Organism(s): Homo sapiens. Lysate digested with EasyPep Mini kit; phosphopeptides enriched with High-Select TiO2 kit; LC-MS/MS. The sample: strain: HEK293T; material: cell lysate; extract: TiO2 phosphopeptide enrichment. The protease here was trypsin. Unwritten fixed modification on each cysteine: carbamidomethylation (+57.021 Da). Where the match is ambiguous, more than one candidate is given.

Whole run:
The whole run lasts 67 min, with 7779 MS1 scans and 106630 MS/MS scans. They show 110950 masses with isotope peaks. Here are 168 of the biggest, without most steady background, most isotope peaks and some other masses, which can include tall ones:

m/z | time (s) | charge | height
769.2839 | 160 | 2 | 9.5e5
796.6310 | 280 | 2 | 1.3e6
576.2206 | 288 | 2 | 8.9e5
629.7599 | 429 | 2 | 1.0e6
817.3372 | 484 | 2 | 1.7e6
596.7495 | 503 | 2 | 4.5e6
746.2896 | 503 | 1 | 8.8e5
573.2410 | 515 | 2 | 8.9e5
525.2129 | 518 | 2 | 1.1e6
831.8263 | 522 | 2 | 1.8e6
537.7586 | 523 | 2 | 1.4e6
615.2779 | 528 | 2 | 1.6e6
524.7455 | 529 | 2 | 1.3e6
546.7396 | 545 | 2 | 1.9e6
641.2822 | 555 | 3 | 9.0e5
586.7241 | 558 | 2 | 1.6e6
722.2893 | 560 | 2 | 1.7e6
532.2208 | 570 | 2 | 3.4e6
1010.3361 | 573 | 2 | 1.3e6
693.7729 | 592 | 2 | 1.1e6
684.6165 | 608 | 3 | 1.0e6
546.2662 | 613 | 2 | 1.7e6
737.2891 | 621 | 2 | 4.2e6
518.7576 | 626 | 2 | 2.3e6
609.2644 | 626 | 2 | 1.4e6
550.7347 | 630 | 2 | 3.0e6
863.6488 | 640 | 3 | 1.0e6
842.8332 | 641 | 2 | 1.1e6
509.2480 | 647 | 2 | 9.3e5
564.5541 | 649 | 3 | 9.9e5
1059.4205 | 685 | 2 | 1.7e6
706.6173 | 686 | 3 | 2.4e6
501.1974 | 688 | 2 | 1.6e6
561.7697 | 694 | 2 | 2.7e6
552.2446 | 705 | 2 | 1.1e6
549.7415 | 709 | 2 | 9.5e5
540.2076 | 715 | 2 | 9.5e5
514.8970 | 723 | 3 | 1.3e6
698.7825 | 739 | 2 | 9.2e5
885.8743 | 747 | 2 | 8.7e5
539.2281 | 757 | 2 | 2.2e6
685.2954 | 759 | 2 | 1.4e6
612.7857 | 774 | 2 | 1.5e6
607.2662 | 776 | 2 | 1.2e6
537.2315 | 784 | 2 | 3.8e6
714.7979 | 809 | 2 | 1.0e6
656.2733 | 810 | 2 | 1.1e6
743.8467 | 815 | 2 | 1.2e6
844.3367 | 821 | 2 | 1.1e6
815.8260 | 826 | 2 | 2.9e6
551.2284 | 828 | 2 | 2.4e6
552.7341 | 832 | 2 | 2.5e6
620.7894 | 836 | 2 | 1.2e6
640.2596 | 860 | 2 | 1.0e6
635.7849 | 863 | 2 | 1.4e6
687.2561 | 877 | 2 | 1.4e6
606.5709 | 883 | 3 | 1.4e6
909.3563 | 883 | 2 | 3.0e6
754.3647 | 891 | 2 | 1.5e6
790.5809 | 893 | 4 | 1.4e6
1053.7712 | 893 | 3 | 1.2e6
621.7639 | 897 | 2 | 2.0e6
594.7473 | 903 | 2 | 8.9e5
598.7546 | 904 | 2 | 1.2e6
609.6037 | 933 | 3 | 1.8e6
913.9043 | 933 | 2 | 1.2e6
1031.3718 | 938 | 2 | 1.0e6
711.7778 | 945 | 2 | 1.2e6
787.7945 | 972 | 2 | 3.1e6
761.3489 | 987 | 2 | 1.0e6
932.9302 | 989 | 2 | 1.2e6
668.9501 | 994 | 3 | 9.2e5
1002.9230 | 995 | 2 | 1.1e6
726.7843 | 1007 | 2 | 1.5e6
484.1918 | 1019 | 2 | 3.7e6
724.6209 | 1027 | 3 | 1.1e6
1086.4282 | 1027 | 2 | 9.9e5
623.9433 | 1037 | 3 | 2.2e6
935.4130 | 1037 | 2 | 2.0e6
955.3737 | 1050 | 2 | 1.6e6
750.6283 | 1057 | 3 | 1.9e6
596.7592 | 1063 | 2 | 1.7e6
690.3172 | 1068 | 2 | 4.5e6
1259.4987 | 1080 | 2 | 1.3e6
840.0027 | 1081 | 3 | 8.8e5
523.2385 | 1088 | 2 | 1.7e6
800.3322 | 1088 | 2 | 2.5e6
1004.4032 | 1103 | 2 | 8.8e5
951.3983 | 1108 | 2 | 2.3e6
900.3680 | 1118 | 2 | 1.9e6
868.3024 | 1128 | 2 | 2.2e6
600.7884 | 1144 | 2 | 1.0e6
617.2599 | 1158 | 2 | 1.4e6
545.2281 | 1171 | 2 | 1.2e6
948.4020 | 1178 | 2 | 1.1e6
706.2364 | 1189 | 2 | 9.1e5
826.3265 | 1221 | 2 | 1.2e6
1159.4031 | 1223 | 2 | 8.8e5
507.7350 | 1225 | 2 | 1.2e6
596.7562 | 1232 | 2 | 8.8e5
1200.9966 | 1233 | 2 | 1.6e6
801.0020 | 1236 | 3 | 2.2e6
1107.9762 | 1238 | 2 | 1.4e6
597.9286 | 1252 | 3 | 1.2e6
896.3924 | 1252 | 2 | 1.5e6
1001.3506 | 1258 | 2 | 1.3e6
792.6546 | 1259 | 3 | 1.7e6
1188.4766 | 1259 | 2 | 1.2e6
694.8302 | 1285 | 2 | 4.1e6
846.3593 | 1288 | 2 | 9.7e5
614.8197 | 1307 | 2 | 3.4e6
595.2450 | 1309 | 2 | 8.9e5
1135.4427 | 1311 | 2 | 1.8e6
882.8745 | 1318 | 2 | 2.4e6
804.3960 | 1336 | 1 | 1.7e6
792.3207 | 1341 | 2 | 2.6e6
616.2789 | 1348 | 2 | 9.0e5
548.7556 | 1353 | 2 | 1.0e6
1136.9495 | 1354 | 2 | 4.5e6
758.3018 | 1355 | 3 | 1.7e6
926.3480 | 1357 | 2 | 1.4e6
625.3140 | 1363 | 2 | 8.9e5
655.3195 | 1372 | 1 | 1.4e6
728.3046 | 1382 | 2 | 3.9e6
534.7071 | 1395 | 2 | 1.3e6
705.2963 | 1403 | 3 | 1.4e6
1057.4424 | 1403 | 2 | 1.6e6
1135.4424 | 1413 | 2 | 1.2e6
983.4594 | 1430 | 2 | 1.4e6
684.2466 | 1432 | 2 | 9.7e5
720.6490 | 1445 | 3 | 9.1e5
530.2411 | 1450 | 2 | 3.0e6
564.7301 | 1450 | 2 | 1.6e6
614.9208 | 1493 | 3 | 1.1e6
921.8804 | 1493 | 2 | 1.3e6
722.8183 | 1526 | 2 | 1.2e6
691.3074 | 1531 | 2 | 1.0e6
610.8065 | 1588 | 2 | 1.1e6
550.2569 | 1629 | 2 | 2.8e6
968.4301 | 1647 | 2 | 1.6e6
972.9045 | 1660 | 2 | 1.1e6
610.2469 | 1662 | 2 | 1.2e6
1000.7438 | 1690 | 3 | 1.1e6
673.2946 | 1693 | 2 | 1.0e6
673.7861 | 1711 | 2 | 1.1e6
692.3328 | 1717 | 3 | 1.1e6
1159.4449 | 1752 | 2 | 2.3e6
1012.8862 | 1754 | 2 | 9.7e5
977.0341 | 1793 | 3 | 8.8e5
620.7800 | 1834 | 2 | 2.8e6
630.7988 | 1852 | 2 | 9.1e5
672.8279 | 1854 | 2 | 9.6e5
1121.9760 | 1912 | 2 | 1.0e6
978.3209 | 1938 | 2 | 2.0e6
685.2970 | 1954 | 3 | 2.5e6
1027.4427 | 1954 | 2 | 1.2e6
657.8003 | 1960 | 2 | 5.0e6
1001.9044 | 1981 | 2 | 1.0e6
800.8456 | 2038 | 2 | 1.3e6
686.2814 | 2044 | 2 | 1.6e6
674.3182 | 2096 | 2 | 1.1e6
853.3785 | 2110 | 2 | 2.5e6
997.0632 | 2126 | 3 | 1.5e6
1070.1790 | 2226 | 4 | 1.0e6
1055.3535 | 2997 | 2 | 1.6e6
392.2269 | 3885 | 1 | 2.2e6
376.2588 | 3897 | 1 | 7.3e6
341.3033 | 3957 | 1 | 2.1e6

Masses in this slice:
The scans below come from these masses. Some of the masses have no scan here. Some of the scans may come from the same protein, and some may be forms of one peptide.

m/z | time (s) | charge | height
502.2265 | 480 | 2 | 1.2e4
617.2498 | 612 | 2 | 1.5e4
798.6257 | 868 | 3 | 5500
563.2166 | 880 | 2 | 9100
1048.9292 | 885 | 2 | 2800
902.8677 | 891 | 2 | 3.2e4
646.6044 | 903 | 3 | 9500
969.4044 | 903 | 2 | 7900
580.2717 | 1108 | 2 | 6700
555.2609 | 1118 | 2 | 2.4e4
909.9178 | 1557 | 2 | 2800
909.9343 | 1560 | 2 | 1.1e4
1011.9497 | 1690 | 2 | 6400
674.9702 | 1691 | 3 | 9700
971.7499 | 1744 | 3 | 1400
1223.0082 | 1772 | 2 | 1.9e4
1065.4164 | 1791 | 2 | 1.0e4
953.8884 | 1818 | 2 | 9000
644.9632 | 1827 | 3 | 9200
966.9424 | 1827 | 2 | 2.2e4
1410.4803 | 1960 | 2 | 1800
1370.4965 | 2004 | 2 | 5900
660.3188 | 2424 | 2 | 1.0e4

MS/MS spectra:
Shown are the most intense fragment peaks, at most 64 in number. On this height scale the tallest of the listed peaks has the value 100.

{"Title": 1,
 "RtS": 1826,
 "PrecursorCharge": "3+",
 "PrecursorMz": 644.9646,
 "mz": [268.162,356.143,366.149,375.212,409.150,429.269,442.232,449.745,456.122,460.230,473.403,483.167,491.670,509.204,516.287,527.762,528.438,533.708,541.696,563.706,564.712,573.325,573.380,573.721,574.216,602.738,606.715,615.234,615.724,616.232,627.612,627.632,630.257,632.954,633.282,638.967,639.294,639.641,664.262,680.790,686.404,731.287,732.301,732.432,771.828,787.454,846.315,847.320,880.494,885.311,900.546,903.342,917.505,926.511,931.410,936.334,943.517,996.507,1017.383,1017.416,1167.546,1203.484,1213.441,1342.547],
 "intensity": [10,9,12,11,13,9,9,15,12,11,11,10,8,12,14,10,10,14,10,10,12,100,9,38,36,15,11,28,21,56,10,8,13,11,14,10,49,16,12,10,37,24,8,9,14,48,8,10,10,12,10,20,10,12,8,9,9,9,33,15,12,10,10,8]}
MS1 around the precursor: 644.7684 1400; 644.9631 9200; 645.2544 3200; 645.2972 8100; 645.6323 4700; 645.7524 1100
Explained peaks:
366.15 → b5++
442.23 → y4-H2O
449.75 → y8-H2O++
509.20 → b8++
564.71 → b9-H2O++
573.33 → y5
573.72 → b9++
615.23 → b10-H2O++
615.72 → b10-NH3++
638.97 → parent-H2O+++
639.29 → parent-NH3+++
680.79 → b11++
686.40 → y6
731.29 → b5
771.83 → y13++
787.45 → y7
846.32 → b6
903.34 → b7
1017.38 → b8
1342.55 → b11-H2O
Best candidate: FRSPY[+79.9663]DGNETLLSPEK
Conf.: probable, 95%
From: Queuine tRNA-ribosyltransferase catalytic subunit 1 (QTRT1, Q9BXR0)

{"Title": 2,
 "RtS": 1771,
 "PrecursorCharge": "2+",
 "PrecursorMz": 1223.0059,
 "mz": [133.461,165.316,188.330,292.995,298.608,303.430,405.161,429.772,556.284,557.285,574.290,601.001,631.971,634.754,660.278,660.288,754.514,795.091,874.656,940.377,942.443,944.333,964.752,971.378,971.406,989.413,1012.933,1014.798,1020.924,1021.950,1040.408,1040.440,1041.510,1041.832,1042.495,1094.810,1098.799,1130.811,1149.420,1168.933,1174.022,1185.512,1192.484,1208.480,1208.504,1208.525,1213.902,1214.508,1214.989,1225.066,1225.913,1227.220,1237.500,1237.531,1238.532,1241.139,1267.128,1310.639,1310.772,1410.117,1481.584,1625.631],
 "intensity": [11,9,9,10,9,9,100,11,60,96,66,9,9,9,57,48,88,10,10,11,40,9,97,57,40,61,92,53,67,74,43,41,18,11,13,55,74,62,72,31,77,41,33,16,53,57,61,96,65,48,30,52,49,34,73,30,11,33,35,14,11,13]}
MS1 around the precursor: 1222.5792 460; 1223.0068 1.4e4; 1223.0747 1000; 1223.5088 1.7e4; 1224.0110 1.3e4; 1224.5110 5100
Explained peaks:
405.16 → b4
556.28 → y5-H2O
574.29 → y5
660.29 → b7
942.44 → y9-H3PO4
971.41 → b10-H2O
989.41 → b10
1020.92 → y19++
1040.41 → y9
1174.02 → parent-H3PO4++
1208.50 → y11
1214.51 → parent-NH3++
1237.53 → b12
Best candidate: ETSSPGTDDVFTPAPSDS[+79.9663]PSSQR
Conf.: likely, 65%
Other contenders: ETSSPGTDDVFTPAPS[+79.9663]DSPSSQR - unlikely, 10%; ETSSPGTDDVFTPAPSDSPS[+79.9663]SQR - unlikely, 5%; ETSSPGTDDVFTPAPSDSPSS[+79.9663]QR - unlikely, 5%
Localization is not certain.
From: Sodium/hydrogen exchanger 1 (SLC9A1, P19634)

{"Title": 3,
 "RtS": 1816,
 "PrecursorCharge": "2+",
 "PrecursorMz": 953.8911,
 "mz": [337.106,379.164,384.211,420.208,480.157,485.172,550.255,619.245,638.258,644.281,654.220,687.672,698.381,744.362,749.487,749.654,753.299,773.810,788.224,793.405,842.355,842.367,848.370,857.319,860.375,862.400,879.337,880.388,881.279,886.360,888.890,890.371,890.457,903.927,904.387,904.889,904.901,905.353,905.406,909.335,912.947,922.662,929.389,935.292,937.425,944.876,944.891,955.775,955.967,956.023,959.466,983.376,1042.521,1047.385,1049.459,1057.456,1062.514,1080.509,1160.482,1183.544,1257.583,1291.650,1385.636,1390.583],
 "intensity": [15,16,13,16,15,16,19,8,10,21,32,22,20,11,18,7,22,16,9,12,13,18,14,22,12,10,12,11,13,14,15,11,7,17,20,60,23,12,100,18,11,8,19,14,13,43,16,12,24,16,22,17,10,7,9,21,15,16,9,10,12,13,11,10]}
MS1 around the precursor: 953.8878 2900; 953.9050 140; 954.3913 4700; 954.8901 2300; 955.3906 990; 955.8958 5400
Explained peaks:
337.11 → b3-H2O
420.21 → y4
619.25 → y6-NH3
842.37 → b7-H2O
860.38 → b7
862.40 → y8-H2O
880.39 → y8
904.90 → parent-H3PO4++
929.39 → b8-H3PO4
944.88 → parent-H2O++
1047.39 → y9
1062.51 → y10-H3PO4
1160.48 → y10
Best candidate: HCGYTQLS[+79.9663]PFSEDSAK
Conf.: probable, 85%
From: Ubiquitin carboxyl-terminal hydrolase 54 (USP54, Q70EL1)

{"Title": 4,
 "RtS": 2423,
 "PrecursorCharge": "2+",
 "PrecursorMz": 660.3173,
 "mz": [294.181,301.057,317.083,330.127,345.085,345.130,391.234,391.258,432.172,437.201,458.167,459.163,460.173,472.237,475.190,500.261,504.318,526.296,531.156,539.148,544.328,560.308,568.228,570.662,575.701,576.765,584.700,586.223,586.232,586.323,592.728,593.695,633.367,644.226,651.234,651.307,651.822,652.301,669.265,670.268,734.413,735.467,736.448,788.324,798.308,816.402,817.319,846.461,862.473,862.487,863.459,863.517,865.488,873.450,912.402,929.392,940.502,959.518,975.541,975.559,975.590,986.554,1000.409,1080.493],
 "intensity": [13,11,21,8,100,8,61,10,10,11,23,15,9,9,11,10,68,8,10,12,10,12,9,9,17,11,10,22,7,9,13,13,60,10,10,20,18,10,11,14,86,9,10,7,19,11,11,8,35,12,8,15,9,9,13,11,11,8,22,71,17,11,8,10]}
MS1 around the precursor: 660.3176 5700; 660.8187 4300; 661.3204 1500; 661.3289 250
Explained peaks:
294.18 → y2
345.09 → b2
391.23 → y3
458.17 → b3
472.24 → internal-IQTE
504.32 → y4
568.23 → b4-H2O
586.22 → b4
633.37 → y5
651.31 → parent-H2O++
669.27 → b5-H2O
734.41 → y6
798.31 → b6-H2O
862.47 → y7
929.39 → b7
975.56 → y8
Best candidate: TY[+79.9663]IQTELPFK
Conf.: confident, 99%
From: Protein Wiz (WIZ, O95785)

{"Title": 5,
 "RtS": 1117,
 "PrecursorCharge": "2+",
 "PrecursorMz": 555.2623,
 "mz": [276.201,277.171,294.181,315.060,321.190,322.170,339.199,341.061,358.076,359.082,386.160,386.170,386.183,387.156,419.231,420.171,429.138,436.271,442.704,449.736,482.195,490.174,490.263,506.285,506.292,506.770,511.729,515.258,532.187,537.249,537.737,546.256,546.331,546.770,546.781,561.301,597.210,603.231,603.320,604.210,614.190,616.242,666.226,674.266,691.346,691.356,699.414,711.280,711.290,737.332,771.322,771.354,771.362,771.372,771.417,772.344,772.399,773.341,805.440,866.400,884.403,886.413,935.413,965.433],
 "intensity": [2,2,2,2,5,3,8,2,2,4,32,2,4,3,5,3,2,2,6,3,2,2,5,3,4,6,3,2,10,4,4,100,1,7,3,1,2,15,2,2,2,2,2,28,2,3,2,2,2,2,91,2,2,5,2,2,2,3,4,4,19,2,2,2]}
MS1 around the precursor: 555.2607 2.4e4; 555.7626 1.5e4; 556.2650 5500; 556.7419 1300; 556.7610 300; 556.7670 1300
Explained peaks:
321.19 → b3-H2O
322.17 → b3-NH3
339.20 → b3
386.16 → y6++
419.23 → b4-NH3
442.70 → y7++
490.26 → b5-NH3
532.19 → y3
546.26 → parent-H2O++
561.30 → b6-NH3
597.21 → internal-PAAY[+79.9663]N
603.23 → y4
674.27 → y5
771.32 → y6
884.40 → y7
935.41 → b8
Best candidate: QPIPAAY[+79.9663]NR
Conf.: confident, 99%
From: Parafibromin (CDC73, Q6P1J9)

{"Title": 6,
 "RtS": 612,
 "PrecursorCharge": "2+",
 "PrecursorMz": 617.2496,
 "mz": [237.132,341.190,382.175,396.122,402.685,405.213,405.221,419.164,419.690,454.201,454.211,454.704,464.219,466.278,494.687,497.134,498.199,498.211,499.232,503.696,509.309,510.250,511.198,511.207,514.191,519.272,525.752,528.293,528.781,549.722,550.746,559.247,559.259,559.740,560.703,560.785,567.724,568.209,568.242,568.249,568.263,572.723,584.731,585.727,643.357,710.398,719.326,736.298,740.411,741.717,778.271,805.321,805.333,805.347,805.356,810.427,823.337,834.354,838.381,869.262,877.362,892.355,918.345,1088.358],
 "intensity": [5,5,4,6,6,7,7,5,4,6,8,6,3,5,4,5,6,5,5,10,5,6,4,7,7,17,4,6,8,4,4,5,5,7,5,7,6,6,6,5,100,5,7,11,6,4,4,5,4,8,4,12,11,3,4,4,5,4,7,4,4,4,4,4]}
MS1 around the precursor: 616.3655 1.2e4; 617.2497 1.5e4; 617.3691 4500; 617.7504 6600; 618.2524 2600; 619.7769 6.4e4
Explained peaks:
341.19 → internal-PSR
396.12 → b3
419.69 → y7++
454.20 → y8-H3PO4++
454.70 → y8-H3PO4++ isotope
494.69 → y8-NH3++
498.20 → y4
560.70 → y9++
568.26 → parent-H3PO4++
643.36 → y6-H3PO4
736.30 → b6
740.41 → y7-H3PO4
805.32 → b7-H3PO4
838.38 → y7
Best candidate: LDS[+79.9663]PSRS[+79.9663]PSK
Conf.: possible, 50%
Other contenders: LDS[+79.9663]PSRSPS[+79.9663]K - possible, 45%
Localization is not certain.
From: Phospholipid transfer protein C2CD2L (C2CD2L, O14523)

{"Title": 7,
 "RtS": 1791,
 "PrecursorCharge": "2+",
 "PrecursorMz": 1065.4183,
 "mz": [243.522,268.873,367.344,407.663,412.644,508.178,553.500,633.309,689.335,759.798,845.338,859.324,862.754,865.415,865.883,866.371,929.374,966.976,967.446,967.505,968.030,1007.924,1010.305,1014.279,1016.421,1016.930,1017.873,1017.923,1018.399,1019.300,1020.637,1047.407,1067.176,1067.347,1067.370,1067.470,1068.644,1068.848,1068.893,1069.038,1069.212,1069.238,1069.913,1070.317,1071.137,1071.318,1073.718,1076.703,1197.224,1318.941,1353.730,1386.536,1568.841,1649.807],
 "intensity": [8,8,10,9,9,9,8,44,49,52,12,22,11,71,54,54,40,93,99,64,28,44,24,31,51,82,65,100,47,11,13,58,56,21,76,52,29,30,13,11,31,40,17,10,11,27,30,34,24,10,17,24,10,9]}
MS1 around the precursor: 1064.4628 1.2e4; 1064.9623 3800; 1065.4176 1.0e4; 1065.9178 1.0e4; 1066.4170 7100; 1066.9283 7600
Explained peaks:
633.31 → b5
859.32 → y7
929.37 → b16-H3PO4++
1016.42 → parent-H3PO4++
1016.93 → parent-H3PO4++ isotope
1047.41 → y9
1386.54 → b11
Best candidate: YSEPRPWS[+79.9663]STDSDS[+79.9663]SLR
Conf.: unlikely, 20%
Other contenders: YSEPRPWS[+79.9663]STDS[+79.9663]DSSLR - unlikely, 20%; YSEPRPWS[+79.9663]STDSDSS[+79.9663]LR - unlikely, 15%
Localization is not certain.
From: R3H domain-containing protein 1 (R3HDM1, Q15032), if the peptide is right

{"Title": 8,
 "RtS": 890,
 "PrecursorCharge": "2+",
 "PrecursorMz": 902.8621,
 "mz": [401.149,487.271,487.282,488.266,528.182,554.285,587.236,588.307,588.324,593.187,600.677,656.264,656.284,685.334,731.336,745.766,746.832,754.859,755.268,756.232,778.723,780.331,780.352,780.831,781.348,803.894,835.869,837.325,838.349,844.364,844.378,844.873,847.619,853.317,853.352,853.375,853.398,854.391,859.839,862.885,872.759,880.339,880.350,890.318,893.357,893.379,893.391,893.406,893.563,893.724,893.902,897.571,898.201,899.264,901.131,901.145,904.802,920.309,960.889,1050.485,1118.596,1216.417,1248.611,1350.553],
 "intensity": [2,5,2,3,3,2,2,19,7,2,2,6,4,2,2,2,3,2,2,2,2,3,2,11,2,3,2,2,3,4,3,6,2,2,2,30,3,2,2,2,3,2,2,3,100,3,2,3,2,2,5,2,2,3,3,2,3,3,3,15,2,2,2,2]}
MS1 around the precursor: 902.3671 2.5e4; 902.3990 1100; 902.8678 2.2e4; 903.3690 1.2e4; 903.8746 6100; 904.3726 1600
Explained peaks: none
Best candidate: not identified

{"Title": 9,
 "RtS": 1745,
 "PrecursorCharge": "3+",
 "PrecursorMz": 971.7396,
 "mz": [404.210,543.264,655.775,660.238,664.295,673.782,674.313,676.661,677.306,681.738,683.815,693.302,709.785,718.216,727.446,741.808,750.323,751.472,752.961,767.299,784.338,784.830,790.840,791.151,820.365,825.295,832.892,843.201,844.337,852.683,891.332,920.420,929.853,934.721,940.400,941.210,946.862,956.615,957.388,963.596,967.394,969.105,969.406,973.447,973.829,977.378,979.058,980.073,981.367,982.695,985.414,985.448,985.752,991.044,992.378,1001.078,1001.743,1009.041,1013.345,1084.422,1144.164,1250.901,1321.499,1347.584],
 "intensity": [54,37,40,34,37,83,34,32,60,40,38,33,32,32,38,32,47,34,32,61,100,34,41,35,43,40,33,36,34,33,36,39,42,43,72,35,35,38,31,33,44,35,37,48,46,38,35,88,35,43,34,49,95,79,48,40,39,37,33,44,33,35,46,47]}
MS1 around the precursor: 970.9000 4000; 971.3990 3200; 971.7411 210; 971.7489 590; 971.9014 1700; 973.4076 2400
Explained peaks: none
Best candidate: no reliable match

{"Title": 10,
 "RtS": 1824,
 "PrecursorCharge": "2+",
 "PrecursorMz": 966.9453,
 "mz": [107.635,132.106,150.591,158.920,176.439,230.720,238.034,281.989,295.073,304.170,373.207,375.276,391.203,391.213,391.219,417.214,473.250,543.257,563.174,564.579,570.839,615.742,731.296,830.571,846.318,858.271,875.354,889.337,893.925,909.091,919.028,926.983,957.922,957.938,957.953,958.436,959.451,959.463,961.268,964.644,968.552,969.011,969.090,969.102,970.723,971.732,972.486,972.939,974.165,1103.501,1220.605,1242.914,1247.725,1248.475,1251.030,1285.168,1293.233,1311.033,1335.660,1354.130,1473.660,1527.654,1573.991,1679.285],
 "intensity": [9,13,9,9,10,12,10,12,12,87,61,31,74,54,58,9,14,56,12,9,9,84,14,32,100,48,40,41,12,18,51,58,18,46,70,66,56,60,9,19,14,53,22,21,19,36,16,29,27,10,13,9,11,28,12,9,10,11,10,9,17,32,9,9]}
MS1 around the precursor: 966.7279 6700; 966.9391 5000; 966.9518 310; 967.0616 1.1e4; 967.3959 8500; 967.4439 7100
Explained peaks:
373.21 → y3
391.21 → b3
615.74 → b10-NH3++
731.30 → b5
846.32 → b6
957.94 → parent-H2O++
958.44 → parent-NH3++
1473.66 → b12
Best candidate: FRSPY[+79.9663]DGNETLLSPEK
Conf.: probable, 85%
From: Queuine tRNA-ribosyltransferase catalytic subunit 1 (QTRT1, Q9BXR0)

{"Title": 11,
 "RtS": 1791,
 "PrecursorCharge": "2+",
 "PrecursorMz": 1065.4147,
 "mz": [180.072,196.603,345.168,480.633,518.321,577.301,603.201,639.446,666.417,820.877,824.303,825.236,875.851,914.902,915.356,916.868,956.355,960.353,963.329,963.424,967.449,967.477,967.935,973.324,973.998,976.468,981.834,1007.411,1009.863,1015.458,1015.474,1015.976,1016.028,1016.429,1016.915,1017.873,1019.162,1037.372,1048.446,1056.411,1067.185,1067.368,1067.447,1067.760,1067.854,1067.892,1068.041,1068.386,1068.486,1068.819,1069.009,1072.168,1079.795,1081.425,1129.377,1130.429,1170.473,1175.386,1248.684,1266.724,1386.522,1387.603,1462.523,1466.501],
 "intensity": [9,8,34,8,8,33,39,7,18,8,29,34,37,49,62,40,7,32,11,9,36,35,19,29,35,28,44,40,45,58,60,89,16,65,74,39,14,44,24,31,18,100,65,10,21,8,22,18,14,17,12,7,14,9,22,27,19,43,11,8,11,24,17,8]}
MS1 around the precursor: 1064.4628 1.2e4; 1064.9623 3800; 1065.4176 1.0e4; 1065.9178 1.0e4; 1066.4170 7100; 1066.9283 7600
Explained peaks:
577.30 → y5
967.45 → y9
1016.43 → parent-H3PO4++
1056.41 → parent-H2O++
1466.50 → b11
Best candidate: Y[+79.9663]SEPRPWS[+79.9663]STDSDSSLR
Conf.: unlikely, 15%
Other contenders: Y[+79.9663]S[+79.9663]EPRPWSSTDSDSSLR - unlikely, 10%; YS[+79.9663]EPRPWS[+79.9663]STDSDSSLR - unlikely, 5%; Y[+79.9663]SEPRPWSSTDS[+79.9663]DSSLR - unlikely, 5%
Localization is not certain.
From: R3H domain-containing protein 1 (R3HDM1, Q15032), if the peptide is right

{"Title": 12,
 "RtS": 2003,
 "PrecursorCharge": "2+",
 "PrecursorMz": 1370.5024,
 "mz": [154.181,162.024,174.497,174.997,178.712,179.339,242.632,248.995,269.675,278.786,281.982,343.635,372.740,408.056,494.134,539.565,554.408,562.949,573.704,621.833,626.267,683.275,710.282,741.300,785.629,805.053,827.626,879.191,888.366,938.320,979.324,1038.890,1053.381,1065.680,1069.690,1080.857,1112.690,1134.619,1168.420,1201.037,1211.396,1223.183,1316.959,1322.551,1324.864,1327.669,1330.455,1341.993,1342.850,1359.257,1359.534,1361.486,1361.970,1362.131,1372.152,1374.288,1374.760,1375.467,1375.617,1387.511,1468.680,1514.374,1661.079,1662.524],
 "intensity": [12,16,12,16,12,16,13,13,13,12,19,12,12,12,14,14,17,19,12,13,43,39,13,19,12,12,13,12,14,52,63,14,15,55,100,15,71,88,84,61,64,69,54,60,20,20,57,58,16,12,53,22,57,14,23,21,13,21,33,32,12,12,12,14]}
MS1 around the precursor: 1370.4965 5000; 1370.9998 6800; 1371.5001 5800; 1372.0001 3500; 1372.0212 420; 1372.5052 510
Explained peaks:
626.27 → b7
683.28 → b8
1053.38 → y9
1330.46 → y11
1341.99 → y25++
1361.49 → parent-H2O++
1361.97 → parent-NH3++
1387.51 → y12
Best candidate: GAYGGGYGGYDDYGGYNDGY[+79.9663]GFGSDR
Conf.: unlikely, 30%
Other contenders: GAYGGGYGGYDDYGGYNDGYGFGS[+79.9663]DR - unlikely, 25%
Localization is not certain.
From: Heterogeneous nuclear ribonucleoprotein H2 (HNRNPH2, P55795), if the peptide is right

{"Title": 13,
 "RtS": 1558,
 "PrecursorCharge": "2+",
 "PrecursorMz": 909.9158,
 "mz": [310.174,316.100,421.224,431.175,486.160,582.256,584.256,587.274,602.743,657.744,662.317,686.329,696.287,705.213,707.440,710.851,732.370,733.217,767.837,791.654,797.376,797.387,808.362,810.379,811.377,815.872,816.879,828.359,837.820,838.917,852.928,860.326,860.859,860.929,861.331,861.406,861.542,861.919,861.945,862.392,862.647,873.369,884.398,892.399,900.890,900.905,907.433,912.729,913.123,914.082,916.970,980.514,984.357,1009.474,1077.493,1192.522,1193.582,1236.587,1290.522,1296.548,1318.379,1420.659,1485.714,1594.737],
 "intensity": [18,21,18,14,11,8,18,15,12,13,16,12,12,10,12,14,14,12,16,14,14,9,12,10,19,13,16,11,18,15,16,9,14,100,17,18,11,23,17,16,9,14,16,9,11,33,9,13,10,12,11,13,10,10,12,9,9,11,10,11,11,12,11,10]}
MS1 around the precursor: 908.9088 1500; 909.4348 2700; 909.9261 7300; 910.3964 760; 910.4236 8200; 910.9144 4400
Explained peaks:
662.32 → y12++
710.85 → y13++
797.38 → y7
810.38 → b8
828.36 → b16-NH3++
860.93 → parent-H3PO4++
900.91 → parent-H2O++
907.43 → b9
1009.47 → y9
1192.52 → b12-H3PO4
1236.59 → y11
1290.52 → b12
1420.66 → y13
1594.74 → y15
Best candidate: SHSSPSLNPDTS[+79.9663]PITAK
Conf.: likely, 80%
Other contenders: SHSSPSLNPDT[+79.9663]SPITAK - unlikely, 10%; SHSSPSLNPDTSPIT[+79.9663]AK - unlikely, 5%
Localization is not certain.
From: PH and SEC7 domain-containing protein 3 (PSD3, Q9NYI0)

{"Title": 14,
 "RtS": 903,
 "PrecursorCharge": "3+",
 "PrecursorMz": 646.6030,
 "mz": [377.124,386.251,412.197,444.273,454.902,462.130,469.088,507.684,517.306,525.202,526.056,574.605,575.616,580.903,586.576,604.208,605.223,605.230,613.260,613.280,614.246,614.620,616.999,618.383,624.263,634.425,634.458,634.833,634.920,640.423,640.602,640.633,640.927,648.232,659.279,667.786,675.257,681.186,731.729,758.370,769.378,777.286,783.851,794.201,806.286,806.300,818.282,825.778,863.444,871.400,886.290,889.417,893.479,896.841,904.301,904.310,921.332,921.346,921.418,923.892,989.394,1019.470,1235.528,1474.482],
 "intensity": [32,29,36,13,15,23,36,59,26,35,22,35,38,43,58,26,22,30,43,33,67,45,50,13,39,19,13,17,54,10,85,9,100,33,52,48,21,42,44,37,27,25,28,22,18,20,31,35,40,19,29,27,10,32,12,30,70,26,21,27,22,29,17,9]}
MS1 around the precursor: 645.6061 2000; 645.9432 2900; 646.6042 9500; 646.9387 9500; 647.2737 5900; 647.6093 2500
Explained peaks:
525.20 → y9++
605.23 → y5
640.60 → parent-H2O+++
640.93 → parent-NH3+++
648.23 → y11++
758.37 → b8
806.30 → y7
871.40 → b9-H2O
889.42 → b9
896.84 → y17-NH3++
904.31 → y8-NH3
921.33 → y8
Best candidate: KTGVAGEDMQDNSGTY[+79.9663]GK
Conf.: probable, 90%
From: Protein kinase C delta type (PRKCD, Q05655)

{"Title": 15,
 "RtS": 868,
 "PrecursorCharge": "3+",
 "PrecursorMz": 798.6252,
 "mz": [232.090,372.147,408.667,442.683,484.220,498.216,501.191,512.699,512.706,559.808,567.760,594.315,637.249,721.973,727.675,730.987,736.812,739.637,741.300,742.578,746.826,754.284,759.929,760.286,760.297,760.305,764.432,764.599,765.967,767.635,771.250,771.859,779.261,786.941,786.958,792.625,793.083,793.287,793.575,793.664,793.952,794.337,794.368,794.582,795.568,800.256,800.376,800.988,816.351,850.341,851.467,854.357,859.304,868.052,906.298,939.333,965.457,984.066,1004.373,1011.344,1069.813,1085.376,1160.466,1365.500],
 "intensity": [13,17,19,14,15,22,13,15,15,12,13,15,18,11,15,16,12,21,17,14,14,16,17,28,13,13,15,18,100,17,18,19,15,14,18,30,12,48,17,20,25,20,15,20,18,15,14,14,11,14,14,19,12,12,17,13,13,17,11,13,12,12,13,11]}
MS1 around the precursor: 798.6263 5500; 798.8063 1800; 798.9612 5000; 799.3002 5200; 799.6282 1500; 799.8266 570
Explained peaks:
372.15 → y3
408.67 → b7++
501.19 → y4
512.71 → y8++
765.97 → parent-H3PO4+++
792.63 → parent-H2O+++
816.35 → b7
1011.34 → y16++
Best candidate: EKDEANEES[+79.9663]EEEKS[+79.9663]VEESH
Conf.: likely, 80%
Other contenders: EKDEANEESEEEKS[+79.9663]VEES[+79.9663]H - unlikely, 5%
Localization is not certain.
From: Protein FAM161A (FAM161A, Q3B820)

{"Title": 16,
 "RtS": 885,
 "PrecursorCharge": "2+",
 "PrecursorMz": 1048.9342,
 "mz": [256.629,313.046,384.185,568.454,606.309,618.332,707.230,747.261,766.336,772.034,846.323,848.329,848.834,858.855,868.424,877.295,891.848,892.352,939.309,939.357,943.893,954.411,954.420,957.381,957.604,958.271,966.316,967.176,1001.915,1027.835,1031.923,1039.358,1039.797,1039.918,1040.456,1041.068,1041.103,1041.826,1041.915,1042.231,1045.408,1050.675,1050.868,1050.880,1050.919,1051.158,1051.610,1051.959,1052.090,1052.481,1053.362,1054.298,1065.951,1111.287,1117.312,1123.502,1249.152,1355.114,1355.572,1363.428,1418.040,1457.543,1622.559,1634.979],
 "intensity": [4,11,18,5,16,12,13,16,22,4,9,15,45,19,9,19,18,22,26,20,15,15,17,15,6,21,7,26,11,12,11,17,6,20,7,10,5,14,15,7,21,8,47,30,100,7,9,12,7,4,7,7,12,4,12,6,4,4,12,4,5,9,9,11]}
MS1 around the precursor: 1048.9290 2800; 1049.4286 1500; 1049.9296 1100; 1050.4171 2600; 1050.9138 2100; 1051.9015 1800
Explained peaks:
384.19 → b4-H2O
606.31 → y5
766.34 → y6
848.33 → y14++
891.85 → y15++
892.35 → y15++ isotope
939.36 → b8-H2O
954.42 → y8
1039.92 → parent-H2O++
1355.57 → y12
Best candidate: QVSSPY[+79.9663]SQGESTCETQTK
Conf.: probable, 85%
Other contenders: QVSS[+79.9663]PYSQGESTCETQTK - unlikely, 5%
Localization is not certain.
From: Junctional cadherin 5-associated protein (JCAD, Q9P266)

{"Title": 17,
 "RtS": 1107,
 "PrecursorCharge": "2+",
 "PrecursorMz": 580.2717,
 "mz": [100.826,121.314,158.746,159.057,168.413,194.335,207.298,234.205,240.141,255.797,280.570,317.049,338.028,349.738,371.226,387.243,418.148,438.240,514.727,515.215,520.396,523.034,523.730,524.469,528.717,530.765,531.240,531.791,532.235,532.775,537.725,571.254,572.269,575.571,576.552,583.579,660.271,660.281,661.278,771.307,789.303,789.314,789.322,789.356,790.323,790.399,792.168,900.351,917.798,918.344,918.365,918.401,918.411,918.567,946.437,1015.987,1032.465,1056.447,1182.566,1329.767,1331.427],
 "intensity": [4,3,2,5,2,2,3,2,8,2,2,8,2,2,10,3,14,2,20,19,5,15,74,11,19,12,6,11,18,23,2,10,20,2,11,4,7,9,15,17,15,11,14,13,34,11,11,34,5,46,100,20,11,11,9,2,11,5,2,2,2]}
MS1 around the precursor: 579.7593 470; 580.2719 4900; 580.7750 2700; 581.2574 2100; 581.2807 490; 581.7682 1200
Explained peaks:
371.23 → b3
418.15 → y2
514.73 → y7-H2O++
515.22 → y7-NH3++
523.73 → y7++
531.24 → y3
660.27 → y4
771.31 → y5-H2O
789.31 → y5
900.35 → y6-H2O
918.37 → y6
Best candidate: LKEEELY[+79.9663]R
Conf.: confident, 99%
From: Protein FAM161A (FAM161A, Q3B820)

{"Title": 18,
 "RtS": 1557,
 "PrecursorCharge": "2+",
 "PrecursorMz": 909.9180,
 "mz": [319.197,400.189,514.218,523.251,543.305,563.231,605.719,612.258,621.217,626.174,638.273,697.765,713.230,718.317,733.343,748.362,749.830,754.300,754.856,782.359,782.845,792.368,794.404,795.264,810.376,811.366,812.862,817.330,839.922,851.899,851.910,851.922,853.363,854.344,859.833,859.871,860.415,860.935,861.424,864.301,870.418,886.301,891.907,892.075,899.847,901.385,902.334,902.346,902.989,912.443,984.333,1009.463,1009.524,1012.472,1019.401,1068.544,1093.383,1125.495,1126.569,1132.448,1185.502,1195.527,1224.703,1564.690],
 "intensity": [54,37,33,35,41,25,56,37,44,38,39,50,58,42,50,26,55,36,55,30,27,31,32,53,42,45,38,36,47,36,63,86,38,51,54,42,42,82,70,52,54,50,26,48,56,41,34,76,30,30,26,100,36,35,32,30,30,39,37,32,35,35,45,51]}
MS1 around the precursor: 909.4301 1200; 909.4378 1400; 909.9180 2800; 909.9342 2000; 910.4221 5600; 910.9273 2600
Explained peaks:
319.20 → y3
792.37 → b8-H2O
810.38 → b8
860.94 → parent-H3PO4++
1009.46 → y9
Best candidate: SHSSPSLNPDTS[+79.9663]PITAK
Conf.: possible, 40%
Other contenders: SHSSPSLNPDT[+79.9663]SPITAK - unlikely, 15%
Localization is not certain.
From: PH and SEC7 domain-containing protein 3 (PSD3, Q9NYI0), if the peptide is right

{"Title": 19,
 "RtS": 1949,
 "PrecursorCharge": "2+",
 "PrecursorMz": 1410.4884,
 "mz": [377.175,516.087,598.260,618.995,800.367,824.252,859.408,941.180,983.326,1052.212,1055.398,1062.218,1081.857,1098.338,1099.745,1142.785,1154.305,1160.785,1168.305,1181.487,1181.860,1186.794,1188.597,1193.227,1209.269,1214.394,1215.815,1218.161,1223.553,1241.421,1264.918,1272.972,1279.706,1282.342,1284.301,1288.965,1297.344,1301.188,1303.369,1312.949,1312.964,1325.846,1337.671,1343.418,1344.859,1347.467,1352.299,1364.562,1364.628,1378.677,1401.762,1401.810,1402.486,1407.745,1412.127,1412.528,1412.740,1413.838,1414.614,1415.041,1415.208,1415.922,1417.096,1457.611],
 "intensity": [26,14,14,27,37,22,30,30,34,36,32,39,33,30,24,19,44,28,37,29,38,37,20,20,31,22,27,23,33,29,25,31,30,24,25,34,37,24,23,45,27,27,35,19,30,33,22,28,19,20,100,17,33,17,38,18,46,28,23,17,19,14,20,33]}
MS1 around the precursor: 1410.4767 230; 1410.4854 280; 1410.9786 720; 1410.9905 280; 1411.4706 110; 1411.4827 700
Explained peaks:
377.18 → y3
983.33 → b10
1098.34 → b11
1264.92 → y23++
1364.56 → y13
Best candidate: GAYGGGYGGY[+79.9663]DDY[+79.9663]GGYNDGYGFGSDR
Conf.: unlikely, 30%
Other contenders: GAYGGGY[+79.9663]GGYDDY[+79.9663]GGYNDGYGFGSDR - unlikely, 10%
Localization is not certain.
From: Heterogeneous nuclear ribonucleoprotein H2 (HNRNPH2, P55795), if the peptide is right

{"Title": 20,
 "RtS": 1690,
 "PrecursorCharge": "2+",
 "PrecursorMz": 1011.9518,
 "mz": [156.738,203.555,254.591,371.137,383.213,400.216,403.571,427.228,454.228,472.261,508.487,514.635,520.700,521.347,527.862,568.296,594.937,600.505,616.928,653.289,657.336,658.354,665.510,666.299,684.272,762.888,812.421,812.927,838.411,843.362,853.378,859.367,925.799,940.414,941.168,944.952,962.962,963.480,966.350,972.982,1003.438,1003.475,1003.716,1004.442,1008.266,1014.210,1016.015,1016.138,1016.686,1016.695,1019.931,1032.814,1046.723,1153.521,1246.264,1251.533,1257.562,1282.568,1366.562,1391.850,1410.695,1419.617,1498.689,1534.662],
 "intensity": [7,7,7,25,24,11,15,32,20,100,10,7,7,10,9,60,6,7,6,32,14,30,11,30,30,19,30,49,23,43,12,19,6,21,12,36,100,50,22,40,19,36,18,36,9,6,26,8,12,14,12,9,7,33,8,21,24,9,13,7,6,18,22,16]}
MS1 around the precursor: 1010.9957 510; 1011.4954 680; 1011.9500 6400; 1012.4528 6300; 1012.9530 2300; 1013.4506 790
Explained peaks:
400.22 → b4
427.23 → y4-H3PO4
454.23 → b5-NH3
657.34 → b6
853.38 → y7
940.41 → y8
962.96 → parent-H3PO4++
1003.44 → parent-NH3++
1251.53 → y11
1257.56 → b12
1366.56 → y12
1498.69 → b14
Best candidate: NATLAWDSSHSSIQNS[+79.9663]PK
Conf.: probable, 90%
From: ATP-binding cassette sub-family C member 5 (ABCC5, O15440)

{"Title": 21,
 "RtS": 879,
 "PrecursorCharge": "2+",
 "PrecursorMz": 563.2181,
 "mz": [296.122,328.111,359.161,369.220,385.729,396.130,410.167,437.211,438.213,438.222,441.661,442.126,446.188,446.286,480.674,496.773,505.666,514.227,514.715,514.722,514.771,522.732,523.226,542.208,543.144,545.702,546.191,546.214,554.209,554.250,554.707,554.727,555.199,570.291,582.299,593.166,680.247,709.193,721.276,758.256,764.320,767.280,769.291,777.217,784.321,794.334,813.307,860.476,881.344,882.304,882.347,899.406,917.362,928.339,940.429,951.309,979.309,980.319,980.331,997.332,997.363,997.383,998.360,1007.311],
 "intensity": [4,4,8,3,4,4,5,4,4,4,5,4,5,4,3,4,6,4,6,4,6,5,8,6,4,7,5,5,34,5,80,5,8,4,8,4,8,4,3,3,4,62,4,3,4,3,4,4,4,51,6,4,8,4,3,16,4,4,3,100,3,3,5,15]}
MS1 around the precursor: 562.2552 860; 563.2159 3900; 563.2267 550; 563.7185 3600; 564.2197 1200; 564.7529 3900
Explained peaks:
359.16 → b3
437.21 → y3
441.66 → y6++
446.19 → b4
514.23 → parent-H3PO4++
554.21 → parent-H2O++
554.71 → parent-NH3++
593.17 → internal-DSY[+79.9663]F
680.25 → y4
767.28 → y5
882.30 → y6
951.31 → b7
979.31 → y7-H2O
980.32 → y7-NH3
997.33 → y7
Best candidate: KDDSY[+79.9663]FDR
Conf.: confident, 99%
From: Nuclear receptor coactivator 5 (NCOA5, Q9HCD5)

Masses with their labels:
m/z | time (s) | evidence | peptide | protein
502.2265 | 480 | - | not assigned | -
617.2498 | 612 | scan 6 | LDS[+79.9663]PSRS[+79.9663]PSK (site uncertain) | C2CD2L
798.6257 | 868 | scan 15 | EKDEANEES[+79.9663]EEEKS[+79.9663]VEESH (site uncertain) | FAM161A
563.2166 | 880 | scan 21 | KDDSY[+79.9663]FDR | NCOA5
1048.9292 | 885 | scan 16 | QVSSPY[+79.9663]SQGESTCETQTK (site uncertain) | JCAD
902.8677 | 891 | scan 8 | not assigned | -
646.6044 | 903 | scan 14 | KTGVAGEDMQDNSGTY[+79.9663]GK | PRKCD
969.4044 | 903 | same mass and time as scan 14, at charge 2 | KTGVAGEDMQDNSGTY[+79.9663]GK | PRKCD
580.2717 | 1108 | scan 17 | LKEEELY[+79.9663]R | FAM161A
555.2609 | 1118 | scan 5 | QPIPAAY[+79.9663]NR | CDC73
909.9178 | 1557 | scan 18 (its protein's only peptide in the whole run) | SHSSPSLNPDTS[+79.9663]PITAK (only a guess) | PSD3, if the peptide is right (rests on one peptide)
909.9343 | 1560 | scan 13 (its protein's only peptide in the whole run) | SHSSPSLNPDTS[+79.9663]PITAK (site uncertain) | PSD3 (rests on one peptide)
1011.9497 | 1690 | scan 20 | NATLAWDSSHSSIQNS[+79.9663]PK | ABCC5
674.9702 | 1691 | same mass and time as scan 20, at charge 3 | NATLAWDSSHSSIQNS[+79.9663]PK | ABCC5
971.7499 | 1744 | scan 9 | not assigned | -
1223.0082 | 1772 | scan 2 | ETSSPGTDDVFTPAPSDS[+79.9663]PSSQR (site uncertain) | SLC9A1
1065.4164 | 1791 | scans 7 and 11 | YSEPRPWS[+79.9663]STDSDS[+79.9663]SLR (only a guess) | R3HDM1, if the peptide is right
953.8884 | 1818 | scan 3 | HCGYTQLS[+79.9663]PFSEDSAK | USP54
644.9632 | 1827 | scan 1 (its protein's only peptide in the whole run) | FRSPY[+79.9663]DGNETLLSPEK | QTRT1 (rests on one peptide)
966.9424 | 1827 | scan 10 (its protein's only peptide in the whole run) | FRSPY[+79.9663]DGNETLLSPEK | QTRT1 (rests on one peptide)
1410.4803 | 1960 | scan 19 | GAYGGGYGGY[+79.9663]DDY[+79.9663]GGYNDGYGFGSDR (only a guess) | HNRNPH2, if the peptide is right
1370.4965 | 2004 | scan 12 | GAYGGGYGGYDDYGGYNDGY[+79.9663]GFGSDR (only a guess) | HNRNPH2, if the peptide is right
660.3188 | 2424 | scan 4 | TY[+79.9663]IQTELPFK | WIZ

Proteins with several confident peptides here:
- Scans 15 and 17: 2 peptides of Protein FAM161A (FAM161A, Q3B820). These scans cover residues 373-380 and 642-660 of its 660 residues.